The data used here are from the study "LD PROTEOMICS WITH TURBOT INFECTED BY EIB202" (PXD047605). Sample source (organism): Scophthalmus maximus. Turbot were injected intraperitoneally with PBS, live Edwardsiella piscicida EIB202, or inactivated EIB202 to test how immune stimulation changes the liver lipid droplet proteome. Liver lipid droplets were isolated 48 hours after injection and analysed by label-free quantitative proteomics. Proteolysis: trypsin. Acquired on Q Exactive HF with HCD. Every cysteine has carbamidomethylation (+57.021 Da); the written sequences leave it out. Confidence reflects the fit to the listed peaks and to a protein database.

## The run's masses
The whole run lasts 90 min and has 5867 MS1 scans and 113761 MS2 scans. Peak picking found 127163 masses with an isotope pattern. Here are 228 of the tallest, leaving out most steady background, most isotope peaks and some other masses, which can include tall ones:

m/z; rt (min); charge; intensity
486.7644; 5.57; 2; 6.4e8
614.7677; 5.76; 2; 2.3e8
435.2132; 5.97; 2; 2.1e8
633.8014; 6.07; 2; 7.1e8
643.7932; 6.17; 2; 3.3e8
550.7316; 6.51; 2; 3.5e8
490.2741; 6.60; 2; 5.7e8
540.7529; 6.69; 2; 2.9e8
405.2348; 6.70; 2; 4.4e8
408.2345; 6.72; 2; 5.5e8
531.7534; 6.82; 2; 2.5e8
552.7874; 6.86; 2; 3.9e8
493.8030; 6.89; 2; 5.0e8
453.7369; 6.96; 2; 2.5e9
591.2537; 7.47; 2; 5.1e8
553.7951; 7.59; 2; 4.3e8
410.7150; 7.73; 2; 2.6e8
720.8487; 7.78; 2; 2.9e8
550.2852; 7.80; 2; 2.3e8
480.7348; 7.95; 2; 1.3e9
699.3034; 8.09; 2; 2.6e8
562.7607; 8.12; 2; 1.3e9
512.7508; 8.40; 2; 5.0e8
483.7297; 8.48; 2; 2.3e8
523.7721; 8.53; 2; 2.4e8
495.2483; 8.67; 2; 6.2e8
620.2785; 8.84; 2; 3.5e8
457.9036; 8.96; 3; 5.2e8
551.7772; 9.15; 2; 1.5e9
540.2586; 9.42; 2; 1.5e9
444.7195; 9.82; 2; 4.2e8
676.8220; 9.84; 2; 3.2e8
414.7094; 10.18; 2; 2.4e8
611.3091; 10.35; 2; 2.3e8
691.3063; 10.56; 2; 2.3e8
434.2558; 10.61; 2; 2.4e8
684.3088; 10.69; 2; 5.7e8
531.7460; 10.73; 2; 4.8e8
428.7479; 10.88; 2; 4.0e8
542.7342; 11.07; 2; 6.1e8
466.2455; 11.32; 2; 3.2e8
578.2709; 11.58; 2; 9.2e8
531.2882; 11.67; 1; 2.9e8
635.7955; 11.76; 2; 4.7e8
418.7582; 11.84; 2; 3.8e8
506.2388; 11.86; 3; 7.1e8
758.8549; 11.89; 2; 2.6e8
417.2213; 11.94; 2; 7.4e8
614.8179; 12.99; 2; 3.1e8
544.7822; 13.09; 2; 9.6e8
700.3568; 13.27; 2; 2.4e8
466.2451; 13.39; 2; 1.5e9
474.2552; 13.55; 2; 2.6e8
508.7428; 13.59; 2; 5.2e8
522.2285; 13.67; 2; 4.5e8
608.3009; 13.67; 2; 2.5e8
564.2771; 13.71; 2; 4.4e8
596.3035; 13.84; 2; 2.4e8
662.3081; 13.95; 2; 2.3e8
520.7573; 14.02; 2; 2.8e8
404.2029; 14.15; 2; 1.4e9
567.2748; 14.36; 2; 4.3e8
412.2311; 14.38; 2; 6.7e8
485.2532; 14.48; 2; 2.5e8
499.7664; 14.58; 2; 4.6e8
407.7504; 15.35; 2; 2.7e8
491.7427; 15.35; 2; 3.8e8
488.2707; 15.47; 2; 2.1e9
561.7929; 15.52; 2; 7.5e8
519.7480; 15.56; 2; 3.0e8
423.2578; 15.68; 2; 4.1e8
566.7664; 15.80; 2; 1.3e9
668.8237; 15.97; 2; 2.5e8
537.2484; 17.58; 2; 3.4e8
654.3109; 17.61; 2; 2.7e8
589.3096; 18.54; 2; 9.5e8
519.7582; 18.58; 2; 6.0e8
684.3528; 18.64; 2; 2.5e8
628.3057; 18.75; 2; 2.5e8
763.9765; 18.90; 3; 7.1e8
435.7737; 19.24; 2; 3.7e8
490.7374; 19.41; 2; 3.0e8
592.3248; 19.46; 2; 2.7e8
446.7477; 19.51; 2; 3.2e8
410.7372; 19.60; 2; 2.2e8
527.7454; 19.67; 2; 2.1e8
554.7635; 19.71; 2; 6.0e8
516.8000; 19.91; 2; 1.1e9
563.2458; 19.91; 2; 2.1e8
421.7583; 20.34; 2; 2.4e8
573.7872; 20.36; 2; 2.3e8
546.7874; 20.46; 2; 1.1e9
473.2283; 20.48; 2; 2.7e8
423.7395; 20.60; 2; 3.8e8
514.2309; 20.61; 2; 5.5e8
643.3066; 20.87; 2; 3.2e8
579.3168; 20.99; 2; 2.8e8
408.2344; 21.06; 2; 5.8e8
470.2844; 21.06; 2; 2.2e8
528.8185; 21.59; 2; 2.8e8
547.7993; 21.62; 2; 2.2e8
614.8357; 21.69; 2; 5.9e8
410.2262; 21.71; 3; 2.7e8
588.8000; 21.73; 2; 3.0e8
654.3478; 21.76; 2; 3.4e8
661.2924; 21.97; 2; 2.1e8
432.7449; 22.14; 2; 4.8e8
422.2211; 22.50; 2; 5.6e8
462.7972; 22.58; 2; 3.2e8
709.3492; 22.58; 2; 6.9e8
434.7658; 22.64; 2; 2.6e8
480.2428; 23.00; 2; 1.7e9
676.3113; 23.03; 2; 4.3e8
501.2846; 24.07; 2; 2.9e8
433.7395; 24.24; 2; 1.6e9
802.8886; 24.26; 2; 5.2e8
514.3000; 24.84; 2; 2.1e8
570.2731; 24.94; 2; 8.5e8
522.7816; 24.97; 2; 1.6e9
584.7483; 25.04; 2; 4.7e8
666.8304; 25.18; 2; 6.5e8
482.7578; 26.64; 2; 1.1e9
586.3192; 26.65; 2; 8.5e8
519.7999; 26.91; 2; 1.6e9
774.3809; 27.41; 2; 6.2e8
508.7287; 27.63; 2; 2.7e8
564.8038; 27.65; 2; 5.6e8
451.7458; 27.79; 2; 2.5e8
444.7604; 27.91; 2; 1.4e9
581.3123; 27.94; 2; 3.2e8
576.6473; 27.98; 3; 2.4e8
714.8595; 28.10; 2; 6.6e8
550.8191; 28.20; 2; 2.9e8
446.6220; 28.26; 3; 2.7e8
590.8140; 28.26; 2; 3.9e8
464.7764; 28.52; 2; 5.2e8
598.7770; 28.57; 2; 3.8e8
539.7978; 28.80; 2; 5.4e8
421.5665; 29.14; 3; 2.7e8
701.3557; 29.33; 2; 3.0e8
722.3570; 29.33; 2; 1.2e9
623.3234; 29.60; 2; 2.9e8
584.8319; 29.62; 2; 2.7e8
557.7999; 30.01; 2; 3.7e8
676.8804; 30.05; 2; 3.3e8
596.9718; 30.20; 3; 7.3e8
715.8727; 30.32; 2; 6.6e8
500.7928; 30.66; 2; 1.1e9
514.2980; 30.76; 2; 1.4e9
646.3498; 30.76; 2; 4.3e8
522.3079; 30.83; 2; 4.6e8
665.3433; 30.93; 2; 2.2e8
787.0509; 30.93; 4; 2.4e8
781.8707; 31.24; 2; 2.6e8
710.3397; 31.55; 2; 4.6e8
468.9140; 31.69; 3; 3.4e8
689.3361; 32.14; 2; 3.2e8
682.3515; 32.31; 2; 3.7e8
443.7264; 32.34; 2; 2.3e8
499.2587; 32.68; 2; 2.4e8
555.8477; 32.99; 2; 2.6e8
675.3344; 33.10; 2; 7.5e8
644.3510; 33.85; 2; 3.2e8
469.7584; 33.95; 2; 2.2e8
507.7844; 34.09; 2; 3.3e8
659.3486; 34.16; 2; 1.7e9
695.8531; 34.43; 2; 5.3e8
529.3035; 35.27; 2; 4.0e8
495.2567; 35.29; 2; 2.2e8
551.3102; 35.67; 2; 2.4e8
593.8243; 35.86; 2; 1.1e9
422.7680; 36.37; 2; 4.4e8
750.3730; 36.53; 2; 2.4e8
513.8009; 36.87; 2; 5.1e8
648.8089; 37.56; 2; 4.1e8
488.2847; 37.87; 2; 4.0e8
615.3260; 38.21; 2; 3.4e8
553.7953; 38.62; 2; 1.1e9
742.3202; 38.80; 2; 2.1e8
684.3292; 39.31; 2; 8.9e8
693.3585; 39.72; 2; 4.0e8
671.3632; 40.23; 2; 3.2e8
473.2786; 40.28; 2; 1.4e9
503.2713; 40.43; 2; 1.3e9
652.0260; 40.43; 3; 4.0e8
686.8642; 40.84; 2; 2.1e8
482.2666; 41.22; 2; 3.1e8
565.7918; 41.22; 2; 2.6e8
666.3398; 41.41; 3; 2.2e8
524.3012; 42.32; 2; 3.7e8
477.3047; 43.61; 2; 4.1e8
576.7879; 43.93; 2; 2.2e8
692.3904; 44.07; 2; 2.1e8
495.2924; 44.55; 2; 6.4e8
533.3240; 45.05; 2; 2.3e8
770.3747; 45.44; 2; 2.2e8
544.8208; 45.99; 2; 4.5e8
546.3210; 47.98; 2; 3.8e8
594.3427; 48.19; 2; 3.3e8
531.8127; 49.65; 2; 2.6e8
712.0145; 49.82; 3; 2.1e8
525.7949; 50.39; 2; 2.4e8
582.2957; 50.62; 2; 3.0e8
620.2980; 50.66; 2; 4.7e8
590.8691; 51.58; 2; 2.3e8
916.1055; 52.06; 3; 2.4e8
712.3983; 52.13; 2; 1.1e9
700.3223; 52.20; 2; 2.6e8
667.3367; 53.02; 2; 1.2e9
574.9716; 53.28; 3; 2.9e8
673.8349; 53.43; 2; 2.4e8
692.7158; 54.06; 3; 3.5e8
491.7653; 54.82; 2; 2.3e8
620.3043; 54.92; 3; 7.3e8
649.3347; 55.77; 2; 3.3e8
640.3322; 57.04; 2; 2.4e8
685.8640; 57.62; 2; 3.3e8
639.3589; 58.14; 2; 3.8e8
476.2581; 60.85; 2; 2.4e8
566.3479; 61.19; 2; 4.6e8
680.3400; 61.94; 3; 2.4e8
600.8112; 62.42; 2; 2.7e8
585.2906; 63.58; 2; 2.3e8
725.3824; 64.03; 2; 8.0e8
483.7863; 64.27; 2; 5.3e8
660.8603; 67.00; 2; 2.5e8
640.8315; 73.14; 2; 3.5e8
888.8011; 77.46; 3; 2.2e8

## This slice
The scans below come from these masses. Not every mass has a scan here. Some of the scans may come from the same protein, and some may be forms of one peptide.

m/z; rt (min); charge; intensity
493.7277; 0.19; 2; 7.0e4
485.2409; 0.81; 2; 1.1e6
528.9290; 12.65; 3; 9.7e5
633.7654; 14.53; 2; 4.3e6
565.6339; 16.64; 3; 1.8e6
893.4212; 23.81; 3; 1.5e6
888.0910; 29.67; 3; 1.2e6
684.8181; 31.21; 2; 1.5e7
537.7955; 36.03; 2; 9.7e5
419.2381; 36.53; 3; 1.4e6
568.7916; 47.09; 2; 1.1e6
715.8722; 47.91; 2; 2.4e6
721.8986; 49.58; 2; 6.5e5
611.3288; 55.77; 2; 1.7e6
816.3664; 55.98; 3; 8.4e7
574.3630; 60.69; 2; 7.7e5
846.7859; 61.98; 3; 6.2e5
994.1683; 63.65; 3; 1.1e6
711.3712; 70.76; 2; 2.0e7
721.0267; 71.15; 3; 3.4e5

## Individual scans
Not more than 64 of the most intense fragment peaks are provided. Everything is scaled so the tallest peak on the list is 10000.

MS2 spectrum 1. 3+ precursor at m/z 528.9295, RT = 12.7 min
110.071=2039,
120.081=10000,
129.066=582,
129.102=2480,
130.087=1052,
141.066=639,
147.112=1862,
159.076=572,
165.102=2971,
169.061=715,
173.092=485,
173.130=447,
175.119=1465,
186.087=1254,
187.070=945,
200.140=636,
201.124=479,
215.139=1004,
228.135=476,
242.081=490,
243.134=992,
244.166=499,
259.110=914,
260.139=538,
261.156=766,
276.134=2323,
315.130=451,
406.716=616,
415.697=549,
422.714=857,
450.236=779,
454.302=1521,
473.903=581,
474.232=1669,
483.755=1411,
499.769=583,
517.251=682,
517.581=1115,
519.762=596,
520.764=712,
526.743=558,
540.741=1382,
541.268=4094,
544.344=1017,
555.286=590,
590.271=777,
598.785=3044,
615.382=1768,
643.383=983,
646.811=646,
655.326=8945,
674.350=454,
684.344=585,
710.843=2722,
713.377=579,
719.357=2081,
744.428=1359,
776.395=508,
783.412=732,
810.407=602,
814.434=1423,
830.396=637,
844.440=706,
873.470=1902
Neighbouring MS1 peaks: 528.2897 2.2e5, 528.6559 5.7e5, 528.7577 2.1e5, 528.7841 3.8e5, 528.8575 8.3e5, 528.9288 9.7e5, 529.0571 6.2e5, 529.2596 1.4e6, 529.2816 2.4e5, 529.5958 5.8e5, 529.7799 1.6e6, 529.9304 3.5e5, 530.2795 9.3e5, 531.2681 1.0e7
Leading candidate: FQIDDRPHCQIR (confidence 98%)
Source protein: Putative 28S ribosomal protein S30 mitochondrial (F2P81_014218, A0A2U9BTJ8)
Ion assignments: 175.119 [y1 +R], 810.407 [y6], 483.755 [y7 2+ +R], 541.268 [y8 2+ +D], 598.785 [y9 2+ +D], 655.326 [y10 2+ +I], 719.357 [y11 2+ +Q], 276.134 [b2 +FQ], 590.271 [y9-NH3 2+], 646.811 [y10-NH3 2+], 710.843 [y11-NH3 2+], 259.110 [b2-NH3], 110.071 [Imm-H], 120.081 [Imm-F]

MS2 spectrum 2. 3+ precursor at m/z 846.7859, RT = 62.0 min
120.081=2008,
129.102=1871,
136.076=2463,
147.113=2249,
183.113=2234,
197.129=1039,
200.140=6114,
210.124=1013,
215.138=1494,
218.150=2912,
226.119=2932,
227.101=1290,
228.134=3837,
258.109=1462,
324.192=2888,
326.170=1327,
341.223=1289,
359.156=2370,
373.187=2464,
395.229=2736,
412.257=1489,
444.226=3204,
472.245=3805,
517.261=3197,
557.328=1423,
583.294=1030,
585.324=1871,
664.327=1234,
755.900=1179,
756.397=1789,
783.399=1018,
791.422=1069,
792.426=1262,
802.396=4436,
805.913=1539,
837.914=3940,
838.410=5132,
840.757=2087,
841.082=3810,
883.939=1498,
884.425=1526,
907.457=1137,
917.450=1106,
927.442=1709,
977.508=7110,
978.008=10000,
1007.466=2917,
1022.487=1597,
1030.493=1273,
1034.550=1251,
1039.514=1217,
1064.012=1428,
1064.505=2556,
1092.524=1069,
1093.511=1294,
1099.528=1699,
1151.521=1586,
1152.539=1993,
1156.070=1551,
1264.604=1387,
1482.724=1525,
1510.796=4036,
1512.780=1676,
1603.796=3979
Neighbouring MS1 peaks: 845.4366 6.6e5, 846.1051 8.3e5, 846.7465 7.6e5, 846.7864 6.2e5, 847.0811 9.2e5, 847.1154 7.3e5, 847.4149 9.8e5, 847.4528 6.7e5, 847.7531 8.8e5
Leading candidate: ITEQLPQFAPLEASYAAHVPEVK (confidence 90%)
Source protein: Putative 28S ribosomal protein S30 mitochondrial (F2P81_014218, A0A2U9BTJ8)
Ion assignments: 147.113 [y1 +K], 1510.796 [y14], 755.900 [y14 2+], 791.422 [y15 2+ +A], 977.508 [y18 2+ +PQF], 215.138 [b2 +IT], 472.245 [b4 +EQ], 585.324 [b5 +L], 129.102 [y1-H2O], 197.129 [b2-H2O], 326.170 [b3-H2O], 792.426 [b7-H2O], 557.328 [a5], 359.156 [internal TEQ], 373.187 [internal PQF], 444.226 [internal PQFA], 120.081 [Imm-F], 136.076 [Imm-Y], 756.397 [y14 2+ 13C], 978.008 [y18 2+ 13C]
Likely interfering peptide: QVLALCSYPELLEDDKFPSDAK [z=3] - 218.150 [y2], 228.134 [b2], 412.257 [b4], 517.261 [y5], 664.327 [y6], 907.457 [y8], 1022.487 [y9], 1151.521 [y10], 1264.604 [y11], 1603.796 [y14]

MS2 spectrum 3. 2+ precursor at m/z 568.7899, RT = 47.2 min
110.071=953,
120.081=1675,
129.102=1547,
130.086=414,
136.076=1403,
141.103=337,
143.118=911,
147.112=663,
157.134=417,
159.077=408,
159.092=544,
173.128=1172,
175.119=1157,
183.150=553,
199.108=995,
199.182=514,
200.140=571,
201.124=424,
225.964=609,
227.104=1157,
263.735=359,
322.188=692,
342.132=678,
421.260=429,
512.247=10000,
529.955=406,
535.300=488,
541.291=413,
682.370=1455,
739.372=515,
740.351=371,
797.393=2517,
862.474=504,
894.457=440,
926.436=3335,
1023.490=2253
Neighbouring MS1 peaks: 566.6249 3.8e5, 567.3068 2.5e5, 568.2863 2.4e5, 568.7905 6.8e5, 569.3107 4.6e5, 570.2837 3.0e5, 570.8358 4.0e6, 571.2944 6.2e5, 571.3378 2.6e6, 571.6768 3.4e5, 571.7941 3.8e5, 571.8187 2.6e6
Leading candidate: IPEDFNVFR (confidence 99%)
Source protein: protein-tyrosine-phosphatase (F2P81_018802, A0A6A4S951)
Ion assignments: 175.119 [y1 +R], 322.188 [y2 +F], 421.260 [y3 +V], 535.300 [y4 +N], 682.370 [y5 +F], 797.393 [y6 +D], 926.436 [y7 +E], 1023.490 [y8 +P], 512.247 [y8 2+], 183.150 [a2], 199.108 [internal PE-CO], 227.104 [internal PE], 342.132 [internal PED], 120.081 [Imm-F]

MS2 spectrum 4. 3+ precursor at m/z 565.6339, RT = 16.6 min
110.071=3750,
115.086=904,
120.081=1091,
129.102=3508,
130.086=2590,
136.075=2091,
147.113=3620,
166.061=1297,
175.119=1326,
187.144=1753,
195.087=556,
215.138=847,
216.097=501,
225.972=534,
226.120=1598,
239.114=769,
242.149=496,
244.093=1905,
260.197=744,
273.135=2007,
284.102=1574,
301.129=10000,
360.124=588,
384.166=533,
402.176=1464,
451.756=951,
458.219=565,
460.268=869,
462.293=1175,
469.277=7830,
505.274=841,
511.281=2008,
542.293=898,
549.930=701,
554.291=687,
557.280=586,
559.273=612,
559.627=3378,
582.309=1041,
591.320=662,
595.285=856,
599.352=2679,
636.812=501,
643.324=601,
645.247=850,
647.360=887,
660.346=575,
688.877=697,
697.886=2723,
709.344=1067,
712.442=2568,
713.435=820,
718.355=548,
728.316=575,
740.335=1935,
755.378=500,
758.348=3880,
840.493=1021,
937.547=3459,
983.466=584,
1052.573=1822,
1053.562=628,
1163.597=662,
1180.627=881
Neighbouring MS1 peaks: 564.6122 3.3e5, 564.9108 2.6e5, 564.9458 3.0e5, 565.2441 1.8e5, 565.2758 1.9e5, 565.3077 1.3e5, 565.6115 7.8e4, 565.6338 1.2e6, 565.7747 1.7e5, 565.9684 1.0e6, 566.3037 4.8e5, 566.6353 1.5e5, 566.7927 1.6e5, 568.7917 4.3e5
Leading candidate: YHTLQDPQLHTTLK (confidence 99%)
Source protein: Serpin domain-containing protein (serpinf1, A0A8D3AN48)
Ion assignments: 147.113 [y1 +K], 260.197 [y2 +L], 462.293 [y4 +TT], 599.352 [y5 +H], 712.442 [y6 +L], 840.493 [y7 +Q], 937.547 [y8 +P], 469.277 [y8 2+], 1052.573 [y9 +D], 1180.627 [y10 +Q], 647.360 [y11 2+ +L], 697.886 [y12 2+ +T], 511.281 [y13 3+ +H], 301.129 [b2 +YH], 402.176 [b3 +T], 643.324 [b5 +LQ], 758.348 [b6 +D], 983.466 [b8 +PQ], 718.355 [b12 2+], 129.102 [y1-H2O], 130.086 [y1-NH3], 460.268 [y8-H2O 2+], 1163.597 [y10-NH3], 582.309 [y10-NH3 2+], 688.877 [y12-H2O 2+], 384.166 [b3-H2O], 740.335 [b6-H2O], 709.344 [b12-H2O 2+], 273.135 [a2], 559.627 [precursor-H2O 3+], 187.144 [internal TL-CO], 215.138 [internal TL], 216.097 [internal QD-CO], 226.120 [internal PQ], 239.114 [internal HT], 242.149 [internal LQ], 244.093 [internal QD], 110.071 [Imm-H], 136.075 [Imm-Y]

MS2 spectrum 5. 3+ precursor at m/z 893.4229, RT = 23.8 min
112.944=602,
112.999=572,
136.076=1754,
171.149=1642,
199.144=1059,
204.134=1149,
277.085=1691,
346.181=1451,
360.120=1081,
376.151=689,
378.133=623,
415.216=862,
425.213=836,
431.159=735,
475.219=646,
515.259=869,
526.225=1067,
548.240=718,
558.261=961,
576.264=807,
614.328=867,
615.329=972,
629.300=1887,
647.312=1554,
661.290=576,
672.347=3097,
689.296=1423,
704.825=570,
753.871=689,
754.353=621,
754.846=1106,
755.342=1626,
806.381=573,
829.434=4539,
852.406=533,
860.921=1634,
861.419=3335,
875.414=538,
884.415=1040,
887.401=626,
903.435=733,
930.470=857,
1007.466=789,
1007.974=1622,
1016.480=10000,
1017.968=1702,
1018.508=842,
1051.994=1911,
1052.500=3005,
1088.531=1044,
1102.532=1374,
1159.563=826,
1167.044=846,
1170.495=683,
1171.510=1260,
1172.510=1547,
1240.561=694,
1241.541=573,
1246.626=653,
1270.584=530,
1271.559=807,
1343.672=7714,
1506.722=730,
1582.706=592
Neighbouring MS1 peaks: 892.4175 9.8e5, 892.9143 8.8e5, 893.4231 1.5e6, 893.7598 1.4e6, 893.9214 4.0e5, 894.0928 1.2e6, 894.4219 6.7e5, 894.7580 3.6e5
Leading candidate: VVM(ox)ETAPEGNQYPSAASTPGHLSYR (confidence 99%)
Source protein: Serpin domain-containing protein (serpinf1, A0A8D3AN48)
Ion assignments: 425.213 [y3 +SYR], 829.434 [y7], 415.216 [y7 2+], 930.470 [y8 +T], 1088.531 [y10 +AS], 1159.563 [y11 +A], 1246.626 [y12 +S], 1343.672 [y13 +P], 672.347 [y13 2+], 1506.722 [y14 +Y], 753.871 [y14 2+], 903.435 [y17 2+ +GNQ], 1016.480 [y19 2+ +PE], 1051.994 [y20 2+ +A], 1102.532 [y21 2+ +T], 1167.044 [y22 2+ +E], 1240.561 [y23 2+ +M(ox)], 199.144 [b2 +VV], 346.181 [b3 +M(ox)], 475.219 [b4 +E], 576.264 [b5 +T], 647.312 [b6 +A], 1172.510 [b11], 1007.466 [y19-H2O 2+], 1007.974 [y19-NH3 2+], 558.261 [b5-H2O], 629.300 [b6-H2O], 171.149 [a2], 887.401 [precursor-H2O 3+], 277.085 [internal M(ox)E], 360.120 [internal M(ox)ET-H2O], 376.151 [internal VM(ox)E], 378.133 [internal M(ox)ET], 526.225 [internal PEGNQ], 136.076 [Imm-Y], 1052.500 [y20 2+ 13C]

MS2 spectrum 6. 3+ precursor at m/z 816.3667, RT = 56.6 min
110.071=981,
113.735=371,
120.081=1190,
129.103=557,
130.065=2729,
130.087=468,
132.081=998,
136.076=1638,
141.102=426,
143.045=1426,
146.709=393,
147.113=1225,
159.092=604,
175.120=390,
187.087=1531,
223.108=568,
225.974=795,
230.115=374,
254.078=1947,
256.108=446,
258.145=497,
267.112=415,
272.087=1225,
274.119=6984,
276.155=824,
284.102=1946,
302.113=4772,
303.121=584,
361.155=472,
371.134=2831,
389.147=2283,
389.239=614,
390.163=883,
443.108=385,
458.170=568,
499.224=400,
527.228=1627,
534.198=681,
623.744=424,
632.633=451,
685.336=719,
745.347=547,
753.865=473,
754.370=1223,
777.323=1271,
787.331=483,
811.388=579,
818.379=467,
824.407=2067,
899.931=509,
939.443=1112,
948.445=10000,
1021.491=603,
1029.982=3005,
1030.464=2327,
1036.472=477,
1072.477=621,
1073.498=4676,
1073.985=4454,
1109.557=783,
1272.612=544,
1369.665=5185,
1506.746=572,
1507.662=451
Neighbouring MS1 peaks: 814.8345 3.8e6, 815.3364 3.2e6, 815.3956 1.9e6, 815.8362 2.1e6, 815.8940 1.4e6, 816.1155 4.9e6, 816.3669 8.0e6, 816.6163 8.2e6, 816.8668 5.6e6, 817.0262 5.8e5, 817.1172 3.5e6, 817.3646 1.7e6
Leading candidate: DWSYPYEHPYGLDGGSSFLEK (confidence 99%)
Source protein: GB1/RHD3-type G domain-containing protein (LOC118312791, A0A8D3BI39)
Ion assignments: 147.113 [y1 +K], 276.155 [y2 +E], 389.239 [y3 +L], 824.407 [y8], 939.443 [y9 +D], 1109.557 [y11 +GL], 1272.612 [y12 +Y], 1369.665 [y13 +P], 685.336 [y13 2+], 1506.746 [y14 +H], 753.865 [y14 2+], 818.379 [y15 2+ +E], 899.931 [y16 2+ +Y], 948.445 [y17 2+ +P], 1029.982 [y18 2+ +Y], 1073.498 [y19 2+ +S], 302.113 [b2 +DW], 389.147 [b3 +S], 129.103 [y1-H2O], 130.087 [y1-NH3], 258.145 [y2-H2O], 745.347 [y14-NH3 2+], 284.102 [b2-H2O], 371.134 [b3-H2O], 534.198 [b4-H2O], 274.119 [a2], 361.155 [a3], 267.112 [internal EH], 527.228 [internal PYEH], 110.071 [Imm-H], 120.081 [Imm-F], 136.076 [Imm-Y], 159.092 [Imm-W]

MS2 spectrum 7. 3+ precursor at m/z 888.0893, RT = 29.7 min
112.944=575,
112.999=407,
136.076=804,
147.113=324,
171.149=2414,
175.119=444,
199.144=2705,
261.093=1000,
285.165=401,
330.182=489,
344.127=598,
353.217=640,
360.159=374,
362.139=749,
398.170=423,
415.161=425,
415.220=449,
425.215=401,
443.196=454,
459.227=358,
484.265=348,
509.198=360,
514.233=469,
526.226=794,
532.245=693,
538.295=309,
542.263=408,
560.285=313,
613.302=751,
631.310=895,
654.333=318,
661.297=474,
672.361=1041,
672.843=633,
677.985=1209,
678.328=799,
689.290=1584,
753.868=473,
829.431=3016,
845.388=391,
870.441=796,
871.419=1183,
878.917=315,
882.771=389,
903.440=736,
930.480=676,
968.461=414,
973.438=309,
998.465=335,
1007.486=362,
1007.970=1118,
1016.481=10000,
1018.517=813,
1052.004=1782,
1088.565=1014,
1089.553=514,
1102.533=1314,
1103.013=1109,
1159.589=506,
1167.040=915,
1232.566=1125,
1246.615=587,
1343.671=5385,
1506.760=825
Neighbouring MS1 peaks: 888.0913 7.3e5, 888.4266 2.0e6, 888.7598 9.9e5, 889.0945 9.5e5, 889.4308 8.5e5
Relative to scan 5, the neutral mass is about 16.00 Da lighter. The peaks in common include that scan's y12, y13, y14 2+, y17 2+, y19 2+, y20 2+, y21 2+ and y22 2+. Moved by the same mass, divided by the ion's charge: scan 5's b3 to 330.182, b4 to 459.227, b6 to 631.310, y23 2+ to 1232.566.
Leading candidate: VVMETAPEGNQYPSAASTPGHLSYR (confidence 99%)
Source protein: Serpin domain-containing protein (serpinf1, A0A8D3AN48)
Ion assignments: 175.119 [y1 +R], 425.215 [y3 +SY], 538.295 [y4 +L], 829.431 [y7 +PGH], 415.220 [y7 2+], 930.480 [y8 +T], 1088.565 [y10 +AS], 1159.589 [y11 +A], 1246.615 [y12 +S], 1343.671 [y13 +P], 1506.760 [y14 +Y], 753.868 [y14 2+], 903.440 [y17 2+ +GNQ], 1016.481 [y19 2+ +PE], 1052.004 [y20 2+ +A], 1102.533 [y21 2+ +T], 1167.040 [y22 2+ +E], 1232.566 [y23 2+ +M], 199.144 [b2 +VV], 330.182 [b3 +M], 459.227 [b4 +E], 560.285 [b5 +T], 631.310 [b6 +A], 1007.486 [y19-H2O 2+], 1007.970 [y19-NH3 2+], 542.263 [b5-H2O], 613.302 [b6-H2O], 171.149 [a2], 261.093 [internal ME], 344.127 [internal MET-H2O], 360.159 [internal VME], 362.139 [internal MET], 398.170 [internal PEGN], 526.226 [internal PEGNQ], 689.290 [internal PEGNQY], 136.076 [Imm-Y]

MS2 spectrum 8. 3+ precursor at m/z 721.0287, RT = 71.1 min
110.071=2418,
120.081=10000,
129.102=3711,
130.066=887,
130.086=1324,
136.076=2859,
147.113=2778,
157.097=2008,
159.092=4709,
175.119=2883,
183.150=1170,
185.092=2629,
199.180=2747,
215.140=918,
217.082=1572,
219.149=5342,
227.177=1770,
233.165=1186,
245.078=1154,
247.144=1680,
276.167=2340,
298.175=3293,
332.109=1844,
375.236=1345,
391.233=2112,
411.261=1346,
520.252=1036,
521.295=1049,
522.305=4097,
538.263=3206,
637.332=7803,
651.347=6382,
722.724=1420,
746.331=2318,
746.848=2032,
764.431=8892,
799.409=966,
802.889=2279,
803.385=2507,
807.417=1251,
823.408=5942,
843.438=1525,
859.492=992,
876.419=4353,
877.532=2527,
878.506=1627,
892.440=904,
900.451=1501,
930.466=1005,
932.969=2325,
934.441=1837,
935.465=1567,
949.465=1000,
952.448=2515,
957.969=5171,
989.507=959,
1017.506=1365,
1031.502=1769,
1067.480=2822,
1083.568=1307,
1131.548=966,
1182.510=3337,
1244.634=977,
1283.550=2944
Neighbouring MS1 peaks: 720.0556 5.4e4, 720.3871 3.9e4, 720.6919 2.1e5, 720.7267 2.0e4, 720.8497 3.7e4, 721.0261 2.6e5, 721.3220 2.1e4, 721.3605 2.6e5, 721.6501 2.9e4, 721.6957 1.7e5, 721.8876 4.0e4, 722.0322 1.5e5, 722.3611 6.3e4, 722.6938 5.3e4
Leading candidate: VFDDAQQLLNHMIDSSSLK (confidence 99%)
Source protein: Methionine synthase (mtr, A0A2U9CKP2)
Ion assignments: 147.113 [y1 +K], 521.295 [y5], 1017.506 [y9], 1131.548 [y10 +N], 1244.634 [y11 +L], 807.417 [y14 2+ +QQL], 900.451 [y16 2+ +DA], 957.969 [y17 2+ +D], 1031.502 [y18 2+ +F], 247.144 [b2 +VF], 129.102 [y1-H2O], 130.086 [y1-NH3], 949.465 [y17-NH3 2+], 219.149 [a2], 110.071 [Imm-H], 120.081 [Imm-F]

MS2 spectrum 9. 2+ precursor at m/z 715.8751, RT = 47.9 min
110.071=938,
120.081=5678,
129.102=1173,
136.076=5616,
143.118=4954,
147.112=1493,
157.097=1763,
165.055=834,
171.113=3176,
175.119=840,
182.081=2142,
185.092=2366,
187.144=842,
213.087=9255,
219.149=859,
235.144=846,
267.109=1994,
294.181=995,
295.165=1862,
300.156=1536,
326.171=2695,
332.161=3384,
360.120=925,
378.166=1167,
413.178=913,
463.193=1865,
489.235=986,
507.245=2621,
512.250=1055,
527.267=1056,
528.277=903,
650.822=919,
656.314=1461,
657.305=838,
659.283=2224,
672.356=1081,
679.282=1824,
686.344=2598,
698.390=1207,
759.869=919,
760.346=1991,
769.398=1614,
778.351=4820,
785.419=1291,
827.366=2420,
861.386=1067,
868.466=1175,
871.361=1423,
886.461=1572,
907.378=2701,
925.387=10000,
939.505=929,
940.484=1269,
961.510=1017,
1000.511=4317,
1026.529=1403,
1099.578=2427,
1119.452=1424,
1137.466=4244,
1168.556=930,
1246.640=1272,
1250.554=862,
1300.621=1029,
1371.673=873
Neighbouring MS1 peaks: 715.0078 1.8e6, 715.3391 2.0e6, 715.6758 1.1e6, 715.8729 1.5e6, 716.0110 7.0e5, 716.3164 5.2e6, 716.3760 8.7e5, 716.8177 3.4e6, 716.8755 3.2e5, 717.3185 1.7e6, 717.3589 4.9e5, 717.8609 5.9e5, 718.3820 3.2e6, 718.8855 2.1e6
Leading candidate: SPFVNTVSAAYFK (confidence 90%)
Source protein: Serpin domain-containing protein (serpinf1, A0A8D3AN48)
Ion assignments: 147.112 [y1 +K], 294.181 [y2 +F], 528.277 [y4 +AY], 686.344 [y6 +SA], 785.419 [y7 +V], 886.461 [y8 +T], 1000.511 [y9 +N], 1099.578 [y10 +V], 1246.640 [y11 +F], 672.356 [y12 2+ +P], 185.092 [b2 +SP], 332.161 [b3 +F], 129.102 [y1-H2O], 868.466 [y8-H2O], 527.267 [b5-H2O], 157.097 [a2], 120.081 [Imm-F], 136.076 [Imm-Y]
Likely interfering peptide: AVEYYFASDASAVIEHTNR [z=3] - 171.113 [b2], 175.119 [y1], 300.156 [b3], 656.314 [y5], 769.398 [y6], 939.505 [y8], 1026.529 [y9]

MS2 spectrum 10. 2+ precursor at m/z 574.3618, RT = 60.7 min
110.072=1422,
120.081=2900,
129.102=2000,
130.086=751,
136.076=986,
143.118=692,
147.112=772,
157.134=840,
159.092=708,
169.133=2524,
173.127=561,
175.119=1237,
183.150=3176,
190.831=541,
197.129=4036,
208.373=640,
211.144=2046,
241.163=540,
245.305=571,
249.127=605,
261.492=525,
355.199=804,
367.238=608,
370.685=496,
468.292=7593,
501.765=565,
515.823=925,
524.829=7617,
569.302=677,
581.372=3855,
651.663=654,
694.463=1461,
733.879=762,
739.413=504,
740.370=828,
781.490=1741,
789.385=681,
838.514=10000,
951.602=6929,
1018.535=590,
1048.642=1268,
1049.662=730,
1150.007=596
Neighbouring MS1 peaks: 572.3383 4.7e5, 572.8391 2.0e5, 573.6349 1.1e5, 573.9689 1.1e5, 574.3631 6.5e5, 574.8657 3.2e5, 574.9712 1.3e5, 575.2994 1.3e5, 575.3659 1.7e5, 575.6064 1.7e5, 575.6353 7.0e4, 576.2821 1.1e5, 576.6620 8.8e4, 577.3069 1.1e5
Leading candidate: VPLGSLIPVPR (confidence 99%)
Source protein: GB1/RHD3-type G domain-containing protein (LOC118312791, A0A8D3BI39)
Ion assignments: 175.119 [y1 +R], 468.292 [y4 +PVP], 581.372 [y5 +I], 694.463 [y6 +L], 781.490 [y7 +S], 838.514 [y8 +G], 951.602 [y9 +L], 1048.642 [y10 +P], 524.829 [y10 2+], 197.129 [b2 +VP], 367.238 [b4 +LG], 515.823 [y10-H2O 2+], 169.133 [a2], 183.150 [internal PL-CO], 211.144 [internal PL], 355.199 [internal PLGS]

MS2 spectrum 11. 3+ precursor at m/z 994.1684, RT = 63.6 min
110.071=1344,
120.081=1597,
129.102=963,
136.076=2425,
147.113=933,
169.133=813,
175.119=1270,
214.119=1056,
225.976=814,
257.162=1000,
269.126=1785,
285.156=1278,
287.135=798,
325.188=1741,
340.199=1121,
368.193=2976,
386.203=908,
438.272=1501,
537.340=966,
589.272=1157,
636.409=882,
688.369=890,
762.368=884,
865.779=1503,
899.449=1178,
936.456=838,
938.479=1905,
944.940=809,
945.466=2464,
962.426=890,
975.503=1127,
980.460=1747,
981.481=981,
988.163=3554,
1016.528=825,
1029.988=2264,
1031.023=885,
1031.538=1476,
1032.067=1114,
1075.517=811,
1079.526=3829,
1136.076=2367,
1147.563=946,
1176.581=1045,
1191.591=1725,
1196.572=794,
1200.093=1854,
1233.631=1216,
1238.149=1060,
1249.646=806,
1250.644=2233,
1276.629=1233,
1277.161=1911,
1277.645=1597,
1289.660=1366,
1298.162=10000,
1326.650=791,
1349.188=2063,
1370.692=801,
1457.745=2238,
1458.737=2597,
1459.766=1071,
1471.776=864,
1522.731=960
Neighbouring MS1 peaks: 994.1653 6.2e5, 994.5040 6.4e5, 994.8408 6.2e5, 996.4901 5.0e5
Leading candidate: VGGATPVQIVVANEEEHSFSLQEAALER (confidence 99%)
Source protein: GB1/RHD3-type G domain-containing protein (LOC118312791, A0A8D3BI39)
Ion assignments: 175.119 [y1 +R], 688.369 [y6], 1016.528 [y9 +SLQ], 1250.644 [y11 +SF], 944.940 [y16 2+], 980.460 [y17 2+ +A], 1029.988 [y18 2+ +V], 1079.526 [y19 2+ +V], 1136.076 [y20 2+ +I], 1200.093 [y21 2+ +Q], 1249.646 [y22 2+ +V], 1298.162 [y23 2+ +P], 214.119 [b3 +VGG], 285.156 [b4 +A], 386.203 [b5 +T], 287.135 [y2-NH3], 1233.631 [y11-NH3], 1370.692 [y12-NH3], 1191.591 [y21-NH3 2+], 1289.660 [y23-NH3 2+], 368.193 [b5-H2O], 129.102 [a2], 257.162 [a4], 988.163 [precursor-H2O 3+], 325.188 [internal PVQ], 438.272 [internal PVQI], 537.340 [internal PVQIV], 636.409 [internal PVQIVV], 110.071 [Imm-H], 120.081 [Imm-F]

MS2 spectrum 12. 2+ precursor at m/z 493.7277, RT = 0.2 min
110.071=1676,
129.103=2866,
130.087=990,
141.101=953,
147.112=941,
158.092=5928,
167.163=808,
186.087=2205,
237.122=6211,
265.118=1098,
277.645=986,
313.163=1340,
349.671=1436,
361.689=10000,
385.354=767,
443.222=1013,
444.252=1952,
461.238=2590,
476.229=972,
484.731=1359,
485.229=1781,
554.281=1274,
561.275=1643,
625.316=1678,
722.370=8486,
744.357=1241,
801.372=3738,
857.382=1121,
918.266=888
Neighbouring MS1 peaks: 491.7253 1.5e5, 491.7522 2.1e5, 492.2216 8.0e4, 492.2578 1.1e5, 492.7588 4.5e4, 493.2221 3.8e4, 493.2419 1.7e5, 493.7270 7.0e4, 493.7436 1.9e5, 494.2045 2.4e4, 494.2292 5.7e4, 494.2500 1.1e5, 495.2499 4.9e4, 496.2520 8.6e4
Leading candidate: unassigned

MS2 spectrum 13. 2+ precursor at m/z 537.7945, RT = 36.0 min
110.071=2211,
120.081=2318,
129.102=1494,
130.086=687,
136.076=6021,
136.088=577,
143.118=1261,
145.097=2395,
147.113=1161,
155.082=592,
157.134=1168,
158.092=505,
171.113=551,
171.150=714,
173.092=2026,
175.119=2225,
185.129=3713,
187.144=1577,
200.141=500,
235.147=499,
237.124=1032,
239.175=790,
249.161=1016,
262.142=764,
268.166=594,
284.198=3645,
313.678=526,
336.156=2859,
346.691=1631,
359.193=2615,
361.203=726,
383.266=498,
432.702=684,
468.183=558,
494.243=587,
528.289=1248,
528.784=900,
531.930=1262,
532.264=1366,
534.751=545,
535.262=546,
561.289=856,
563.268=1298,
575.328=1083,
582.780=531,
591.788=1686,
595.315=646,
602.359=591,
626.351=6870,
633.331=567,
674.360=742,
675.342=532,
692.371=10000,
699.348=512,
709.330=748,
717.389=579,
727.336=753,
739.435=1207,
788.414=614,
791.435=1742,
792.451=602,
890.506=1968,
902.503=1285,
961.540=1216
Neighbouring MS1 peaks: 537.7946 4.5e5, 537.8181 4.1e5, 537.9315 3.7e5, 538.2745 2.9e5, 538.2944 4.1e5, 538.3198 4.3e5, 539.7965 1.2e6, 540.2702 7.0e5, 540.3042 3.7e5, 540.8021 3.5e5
Leading candidate: TAYIPGLPDK (confidence 99%)
Source protein: Putative 28S ribosomal protein S30 mitochondrial (F2P81_014218, A0A2U9BTJ8)
Ion assignments: 147.113 [y1 +K], 262.142 [y2 +D], 359.193 [y3 +P], 626.351 [y6 +PGL], 313.678 [y6 2+], 739.435 [y7 +I], 902.503 [y8 +Y], 173.092 [b2 +TA], 336.156 [b3 +Y], 129.102 [y1-H2O], 130.086 [y1-NH3], 155.082 [b2-H2O], 145.097 [a2], 268.166 [internal IPG], 136.076 [Imm-Y]

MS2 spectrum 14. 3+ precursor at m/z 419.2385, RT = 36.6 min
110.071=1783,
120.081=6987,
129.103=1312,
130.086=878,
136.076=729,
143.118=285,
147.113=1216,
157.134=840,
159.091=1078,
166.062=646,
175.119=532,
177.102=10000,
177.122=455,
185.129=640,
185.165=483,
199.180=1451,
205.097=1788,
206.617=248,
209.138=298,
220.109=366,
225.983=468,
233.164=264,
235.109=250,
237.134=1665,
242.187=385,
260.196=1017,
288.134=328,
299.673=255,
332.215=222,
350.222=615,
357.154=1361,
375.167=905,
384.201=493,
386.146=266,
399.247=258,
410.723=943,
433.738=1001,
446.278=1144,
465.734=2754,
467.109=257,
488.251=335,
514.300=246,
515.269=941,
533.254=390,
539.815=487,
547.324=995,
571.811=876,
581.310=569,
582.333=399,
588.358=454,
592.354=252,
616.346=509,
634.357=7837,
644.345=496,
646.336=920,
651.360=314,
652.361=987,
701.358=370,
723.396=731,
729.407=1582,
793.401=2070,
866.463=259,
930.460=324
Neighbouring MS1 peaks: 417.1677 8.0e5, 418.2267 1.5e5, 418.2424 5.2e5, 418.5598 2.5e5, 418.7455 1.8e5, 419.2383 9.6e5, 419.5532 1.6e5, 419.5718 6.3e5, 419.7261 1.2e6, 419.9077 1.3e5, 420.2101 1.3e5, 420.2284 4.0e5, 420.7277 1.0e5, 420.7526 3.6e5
Leading candidate: LLVHFLM(ox)NRP (confidence 90%)
Source protein: Putative 28S ribosomal protein S30 mitochondrial (F2P81_014218, A0A2U9BTJ8)
Ion assignments: 533.254 [y4], 646.336 [y5 +L], 793.401 [y6 +F], 930.460 [y7 +H], 465.734 [y7 2+], 515.269 [y8 2+ +V], 571.811 [y9 2+ +L], 582.333 [y5-CH4SO], 729.407 [y6-CH4SO], 866.463 [y7-CH4SO], 433.738 [y7-CH4SO 2+], 539.815 [y9-CH4SO 2+], 592.354 [b5-H2O], 199.180 [a2], 350.222 [internal LVH], 384.201 [internal VHF], 110.071 [Imm-H], 120.081 [Imm-F]

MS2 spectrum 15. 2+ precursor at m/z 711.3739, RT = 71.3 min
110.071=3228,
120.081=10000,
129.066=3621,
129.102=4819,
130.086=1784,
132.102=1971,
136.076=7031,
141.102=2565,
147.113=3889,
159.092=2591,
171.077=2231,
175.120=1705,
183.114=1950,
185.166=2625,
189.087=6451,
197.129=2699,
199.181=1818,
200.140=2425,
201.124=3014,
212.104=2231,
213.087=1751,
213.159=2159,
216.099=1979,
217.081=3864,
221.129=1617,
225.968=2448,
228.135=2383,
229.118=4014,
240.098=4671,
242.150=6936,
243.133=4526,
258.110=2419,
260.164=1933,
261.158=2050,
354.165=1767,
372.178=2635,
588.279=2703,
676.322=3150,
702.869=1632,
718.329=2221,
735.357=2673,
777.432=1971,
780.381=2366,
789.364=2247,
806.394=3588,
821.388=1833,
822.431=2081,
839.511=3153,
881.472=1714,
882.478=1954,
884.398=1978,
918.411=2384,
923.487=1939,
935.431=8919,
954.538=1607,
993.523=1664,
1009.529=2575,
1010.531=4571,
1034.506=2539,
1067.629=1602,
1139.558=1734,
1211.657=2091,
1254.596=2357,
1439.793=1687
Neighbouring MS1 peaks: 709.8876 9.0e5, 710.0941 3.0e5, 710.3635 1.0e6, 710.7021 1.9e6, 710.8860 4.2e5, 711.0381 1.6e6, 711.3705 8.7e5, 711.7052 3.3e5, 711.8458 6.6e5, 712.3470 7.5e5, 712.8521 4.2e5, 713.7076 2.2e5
Leading candidate: unassigned

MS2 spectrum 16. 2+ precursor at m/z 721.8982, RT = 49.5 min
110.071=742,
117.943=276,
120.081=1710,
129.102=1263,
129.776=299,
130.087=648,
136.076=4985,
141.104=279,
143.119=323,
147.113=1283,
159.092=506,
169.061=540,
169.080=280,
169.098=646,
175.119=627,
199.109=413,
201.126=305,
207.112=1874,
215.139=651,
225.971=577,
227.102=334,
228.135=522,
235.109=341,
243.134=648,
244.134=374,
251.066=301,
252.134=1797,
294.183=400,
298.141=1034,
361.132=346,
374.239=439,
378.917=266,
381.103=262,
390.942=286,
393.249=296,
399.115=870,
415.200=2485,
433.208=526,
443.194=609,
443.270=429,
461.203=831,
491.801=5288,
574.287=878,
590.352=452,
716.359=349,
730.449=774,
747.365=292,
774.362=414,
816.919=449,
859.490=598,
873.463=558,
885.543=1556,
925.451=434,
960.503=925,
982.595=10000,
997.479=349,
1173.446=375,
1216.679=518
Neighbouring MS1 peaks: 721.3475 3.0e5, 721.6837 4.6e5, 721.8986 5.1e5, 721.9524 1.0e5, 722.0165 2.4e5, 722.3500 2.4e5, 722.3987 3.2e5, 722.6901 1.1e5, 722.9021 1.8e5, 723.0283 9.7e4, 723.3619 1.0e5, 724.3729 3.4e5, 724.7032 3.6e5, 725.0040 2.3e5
Leading candidate: EPAYPPVVASLTAK (confidence 90%)
Source protein: Putative 28S ribosomal protein S30 mitochondrial (F2P81_014218, A0A2U9BTJ8)
Ion assignments: 147.113 [y1 +K], 590.352 [y6], 885.543 [y9 +PVV], 443.270 [y9 2+], 982.595 [y10 +P], 491.801 [y10 2+], 227.102 [b2 +EP], 298.141 [b3 +A], 461.203 [b4 +Y], 129.102 [y1-H2O], 130.087 [y1-NH3], 201.126 [y2-NH3], 443.194 [b4-H2O], 199.109 [a2], 433.208 [a4], 141.104 [internal PA-CO], 169.098 [internal PA], 207.112 [internal AY-CO], 215.139 [internal LT], 235.109 [internal AY], 294.183 [internal PPV], 393.249 [internal PPVV], 136.076 [Imm-Y]

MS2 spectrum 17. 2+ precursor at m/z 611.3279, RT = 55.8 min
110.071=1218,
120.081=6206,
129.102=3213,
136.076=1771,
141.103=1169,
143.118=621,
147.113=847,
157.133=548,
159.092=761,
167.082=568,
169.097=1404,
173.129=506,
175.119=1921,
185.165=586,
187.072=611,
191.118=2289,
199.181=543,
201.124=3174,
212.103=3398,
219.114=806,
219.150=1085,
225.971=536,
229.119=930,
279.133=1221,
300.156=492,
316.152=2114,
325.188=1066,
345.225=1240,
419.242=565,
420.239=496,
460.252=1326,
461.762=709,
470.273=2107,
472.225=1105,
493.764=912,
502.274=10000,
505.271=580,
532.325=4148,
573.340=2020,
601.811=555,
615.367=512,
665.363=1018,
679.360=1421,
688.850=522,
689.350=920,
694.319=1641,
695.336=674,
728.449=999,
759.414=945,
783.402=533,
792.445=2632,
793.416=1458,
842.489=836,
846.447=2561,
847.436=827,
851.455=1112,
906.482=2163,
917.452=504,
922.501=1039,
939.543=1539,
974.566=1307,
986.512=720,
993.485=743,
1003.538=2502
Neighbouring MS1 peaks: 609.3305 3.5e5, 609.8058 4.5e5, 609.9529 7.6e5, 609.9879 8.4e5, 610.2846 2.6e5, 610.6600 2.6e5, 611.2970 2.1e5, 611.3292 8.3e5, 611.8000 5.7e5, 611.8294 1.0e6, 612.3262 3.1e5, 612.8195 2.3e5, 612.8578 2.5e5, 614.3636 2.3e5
Leading candidate: FAPNLM(ox)PLFR (confidence 99%)
Source protein: Putative 28S ribosomal protein S30 mitochondrial (F2P81_014218, A0A2U9BTJ8)
Ion assignments: 175.119 [y1 +R], 532.325 [y4 +PLF], 679.360 [y5 +M(ox)], 792.445 [y6 +L], 906.482 [y7 +N], 1003.538 [y8 +P], 502.274 [y8 2+], 219.114 [b2 +FA], 728.449 [y6-CH4SO], 842.489 [y7-CH4SO], 939.543 [y8-CH4SO], 986.512 [y8-NH3], 470.273 [y8-CH4SO 2+], 493.764 [y8-NH3 2+], 191.118 [a2], 325.188 [internal PNL], 472.225 [internal PNLM(ox)], 120.081 [Imm-F]

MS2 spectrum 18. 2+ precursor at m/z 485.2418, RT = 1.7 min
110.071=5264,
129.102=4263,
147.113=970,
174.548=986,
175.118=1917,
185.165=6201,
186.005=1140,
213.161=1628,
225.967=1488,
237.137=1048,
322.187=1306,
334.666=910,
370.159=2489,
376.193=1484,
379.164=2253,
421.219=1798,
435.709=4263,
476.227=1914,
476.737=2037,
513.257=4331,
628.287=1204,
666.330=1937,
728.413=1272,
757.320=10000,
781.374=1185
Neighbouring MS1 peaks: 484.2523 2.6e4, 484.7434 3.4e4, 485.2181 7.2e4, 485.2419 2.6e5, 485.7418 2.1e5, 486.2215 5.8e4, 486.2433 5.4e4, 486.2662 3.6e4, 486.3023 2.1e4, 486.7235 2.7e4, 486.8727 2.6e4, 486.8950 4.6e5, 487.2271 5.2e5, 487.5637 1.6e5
Leading candidate: not identified

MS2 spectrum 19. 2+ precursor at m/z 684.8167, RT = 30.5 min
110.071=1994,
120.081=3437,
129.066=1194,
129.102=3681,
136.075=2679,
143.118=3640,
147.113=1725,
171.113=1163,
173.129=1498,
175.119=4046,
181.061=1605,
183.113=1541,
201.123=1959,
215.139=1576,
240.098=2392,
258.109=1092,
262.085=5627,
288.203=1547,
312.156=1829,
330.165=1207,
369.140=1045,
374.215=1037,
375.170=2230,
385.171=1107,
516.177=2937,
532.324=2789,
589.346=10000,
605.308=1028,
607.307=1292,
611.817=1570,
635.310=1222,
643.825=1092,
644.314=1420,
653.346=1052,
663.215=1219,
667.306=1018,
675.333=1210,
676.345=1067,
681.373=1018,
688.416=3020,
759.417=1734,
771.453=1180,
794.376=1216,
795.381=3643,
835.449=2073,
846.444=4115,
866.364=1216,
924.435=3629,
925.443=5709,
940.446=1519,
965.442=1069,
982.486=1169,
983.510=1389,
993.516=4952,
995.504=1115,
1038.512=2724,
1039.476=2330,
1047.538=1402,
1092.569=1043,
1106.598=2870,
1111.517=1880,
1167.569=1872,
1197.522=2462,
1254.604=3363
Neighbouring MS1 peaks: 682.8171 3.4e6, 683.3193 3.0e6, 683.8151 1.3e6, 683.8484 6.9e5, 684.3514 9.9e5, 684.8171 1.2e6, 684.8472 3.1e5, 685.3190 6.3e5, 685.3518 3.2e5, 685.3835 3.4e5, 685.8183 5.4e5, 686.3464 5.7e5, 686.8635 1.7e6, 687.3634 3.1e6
Leading candidate: EQEM(ox)M(ox)VGPFLR (confidence 99%)
Source protein: Putative 28S ribosomal protein S30 mitochondrial (F2P81_014218, A0A2U9BTJ8)
Ion assignments: 175.119 [y1 +R], 288.203 [y2 +L], 532.324 [y4 +PF], 589.346 [y5 +G], 688.416 [y6 +V], 835.449 [y7 +M(ox)], 982.486 [y8 +M(ox)], 258.109 [b2 +EQ], 771.453 [y7-CH4SO], 240.098 [b2-H2O], 369.140 [b3-H2O], 516.177 [b4-H2O], 663.215 [b5-H2O], 120.081 [Imm-F]

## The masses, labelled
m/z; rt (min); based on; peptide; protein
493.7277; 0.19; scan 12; unknown; -
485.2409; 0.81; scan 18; unknown; -
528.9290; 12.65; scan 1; FQIDDRPHCQIR; Putative 28S ribosomal protein S30 mitochondrial (A0A2U9BTJ8)
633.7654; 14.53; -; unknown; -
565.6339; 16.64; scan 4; YHTLQDPQLHTTLK; serpinf1
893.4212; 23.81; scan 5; VVM(ox)ETAPEGNQYPSAASTPGHLSYR; serpinf1
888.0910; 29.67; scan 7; VVMETAPEGNQYPSAASTPGHLSYR; serpinf1
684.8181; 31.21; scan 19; EQEM(ox)M(ox)VGPFLR; Putative 28S ribosomal protein S30 mitochondrial (A0A2U9BTJ8)
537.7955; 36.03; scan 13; TAYIPGLPDK; Putative 28S ribosomal protein S30 mitochondrial (A0A2U9BTJ8)
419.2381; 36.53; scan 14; LLVHFLM(ox)NRP; Putative 28S ribosomal protein S30 mitochondrial (A0A2U9BTJ8)
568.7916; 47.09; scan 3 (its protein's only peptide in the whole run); IPEDFNVFR; protein-tyrosine-phosphatase (A0A6A4S951) (rests on one peptide)
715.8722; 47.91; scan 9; SPFVNTVSAAYFK; serpinf1
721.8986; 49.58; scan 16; EPAYPPVVASLTAK; Putative 28S ribosomal protein S30 mitochondrial (A0A2U9BTJ8)
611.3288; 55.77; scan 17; FAPNLM(ox)PLFR; Putative 28S ribosomal protein S30 mitochondrial (A0A2U9BTJ8)
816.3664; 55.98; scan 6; DWSYPYEHPYGLDGGSSFLEK; GB1/RHD3-type G domain-containing protein (A0A8D3BI39)
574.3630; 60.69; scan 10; VPLGSLIPVPR; GB1/RHD3-type G domain-containing protein (A0A8D3BI39)
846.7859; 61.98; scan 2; ITEQLPQFAPLEASYAAHVPEVK; Putative 28S ribosomal protein S30 mitochondrial (A0A2U9BTJ8)
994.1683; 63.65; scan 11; VGGATPVQIVVANEEEHSFSLQEAALER; GB1/RHD3-type G domain-containing protein (A0A8D3BI39)
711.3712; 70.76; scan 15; unknown; -
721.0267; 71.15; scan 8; VFDDAQQLLNHMIDSSSLK; mtr

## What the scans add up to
- Scans 1, 2, 13, 14, 16, 17 and 19: 7 peptides of Putative 28S ribosomal protein S30 mitochondrial (F2P81_014218, A0A2U9BTJ8). These scans cover residues 32-45, 102-111, 179-189, 242-286 and 431-440 of its 440 residues.
- Scans 4, 5, 7 and 9: 3 peptides of Serpin domain-containing protein (serpinf1, A0A8D3AN48). These scans cover residues 172-185, 264-276 and 421-445 of its 476 residues.
- Scans 6, 10 and 11: 3 peptides of GB1/RHD3-type G domain-containing protein (LOC118312791, A0A8D3BI39). These scans cover residues 45-72, 234-254 and 551-561 of its 574 residues.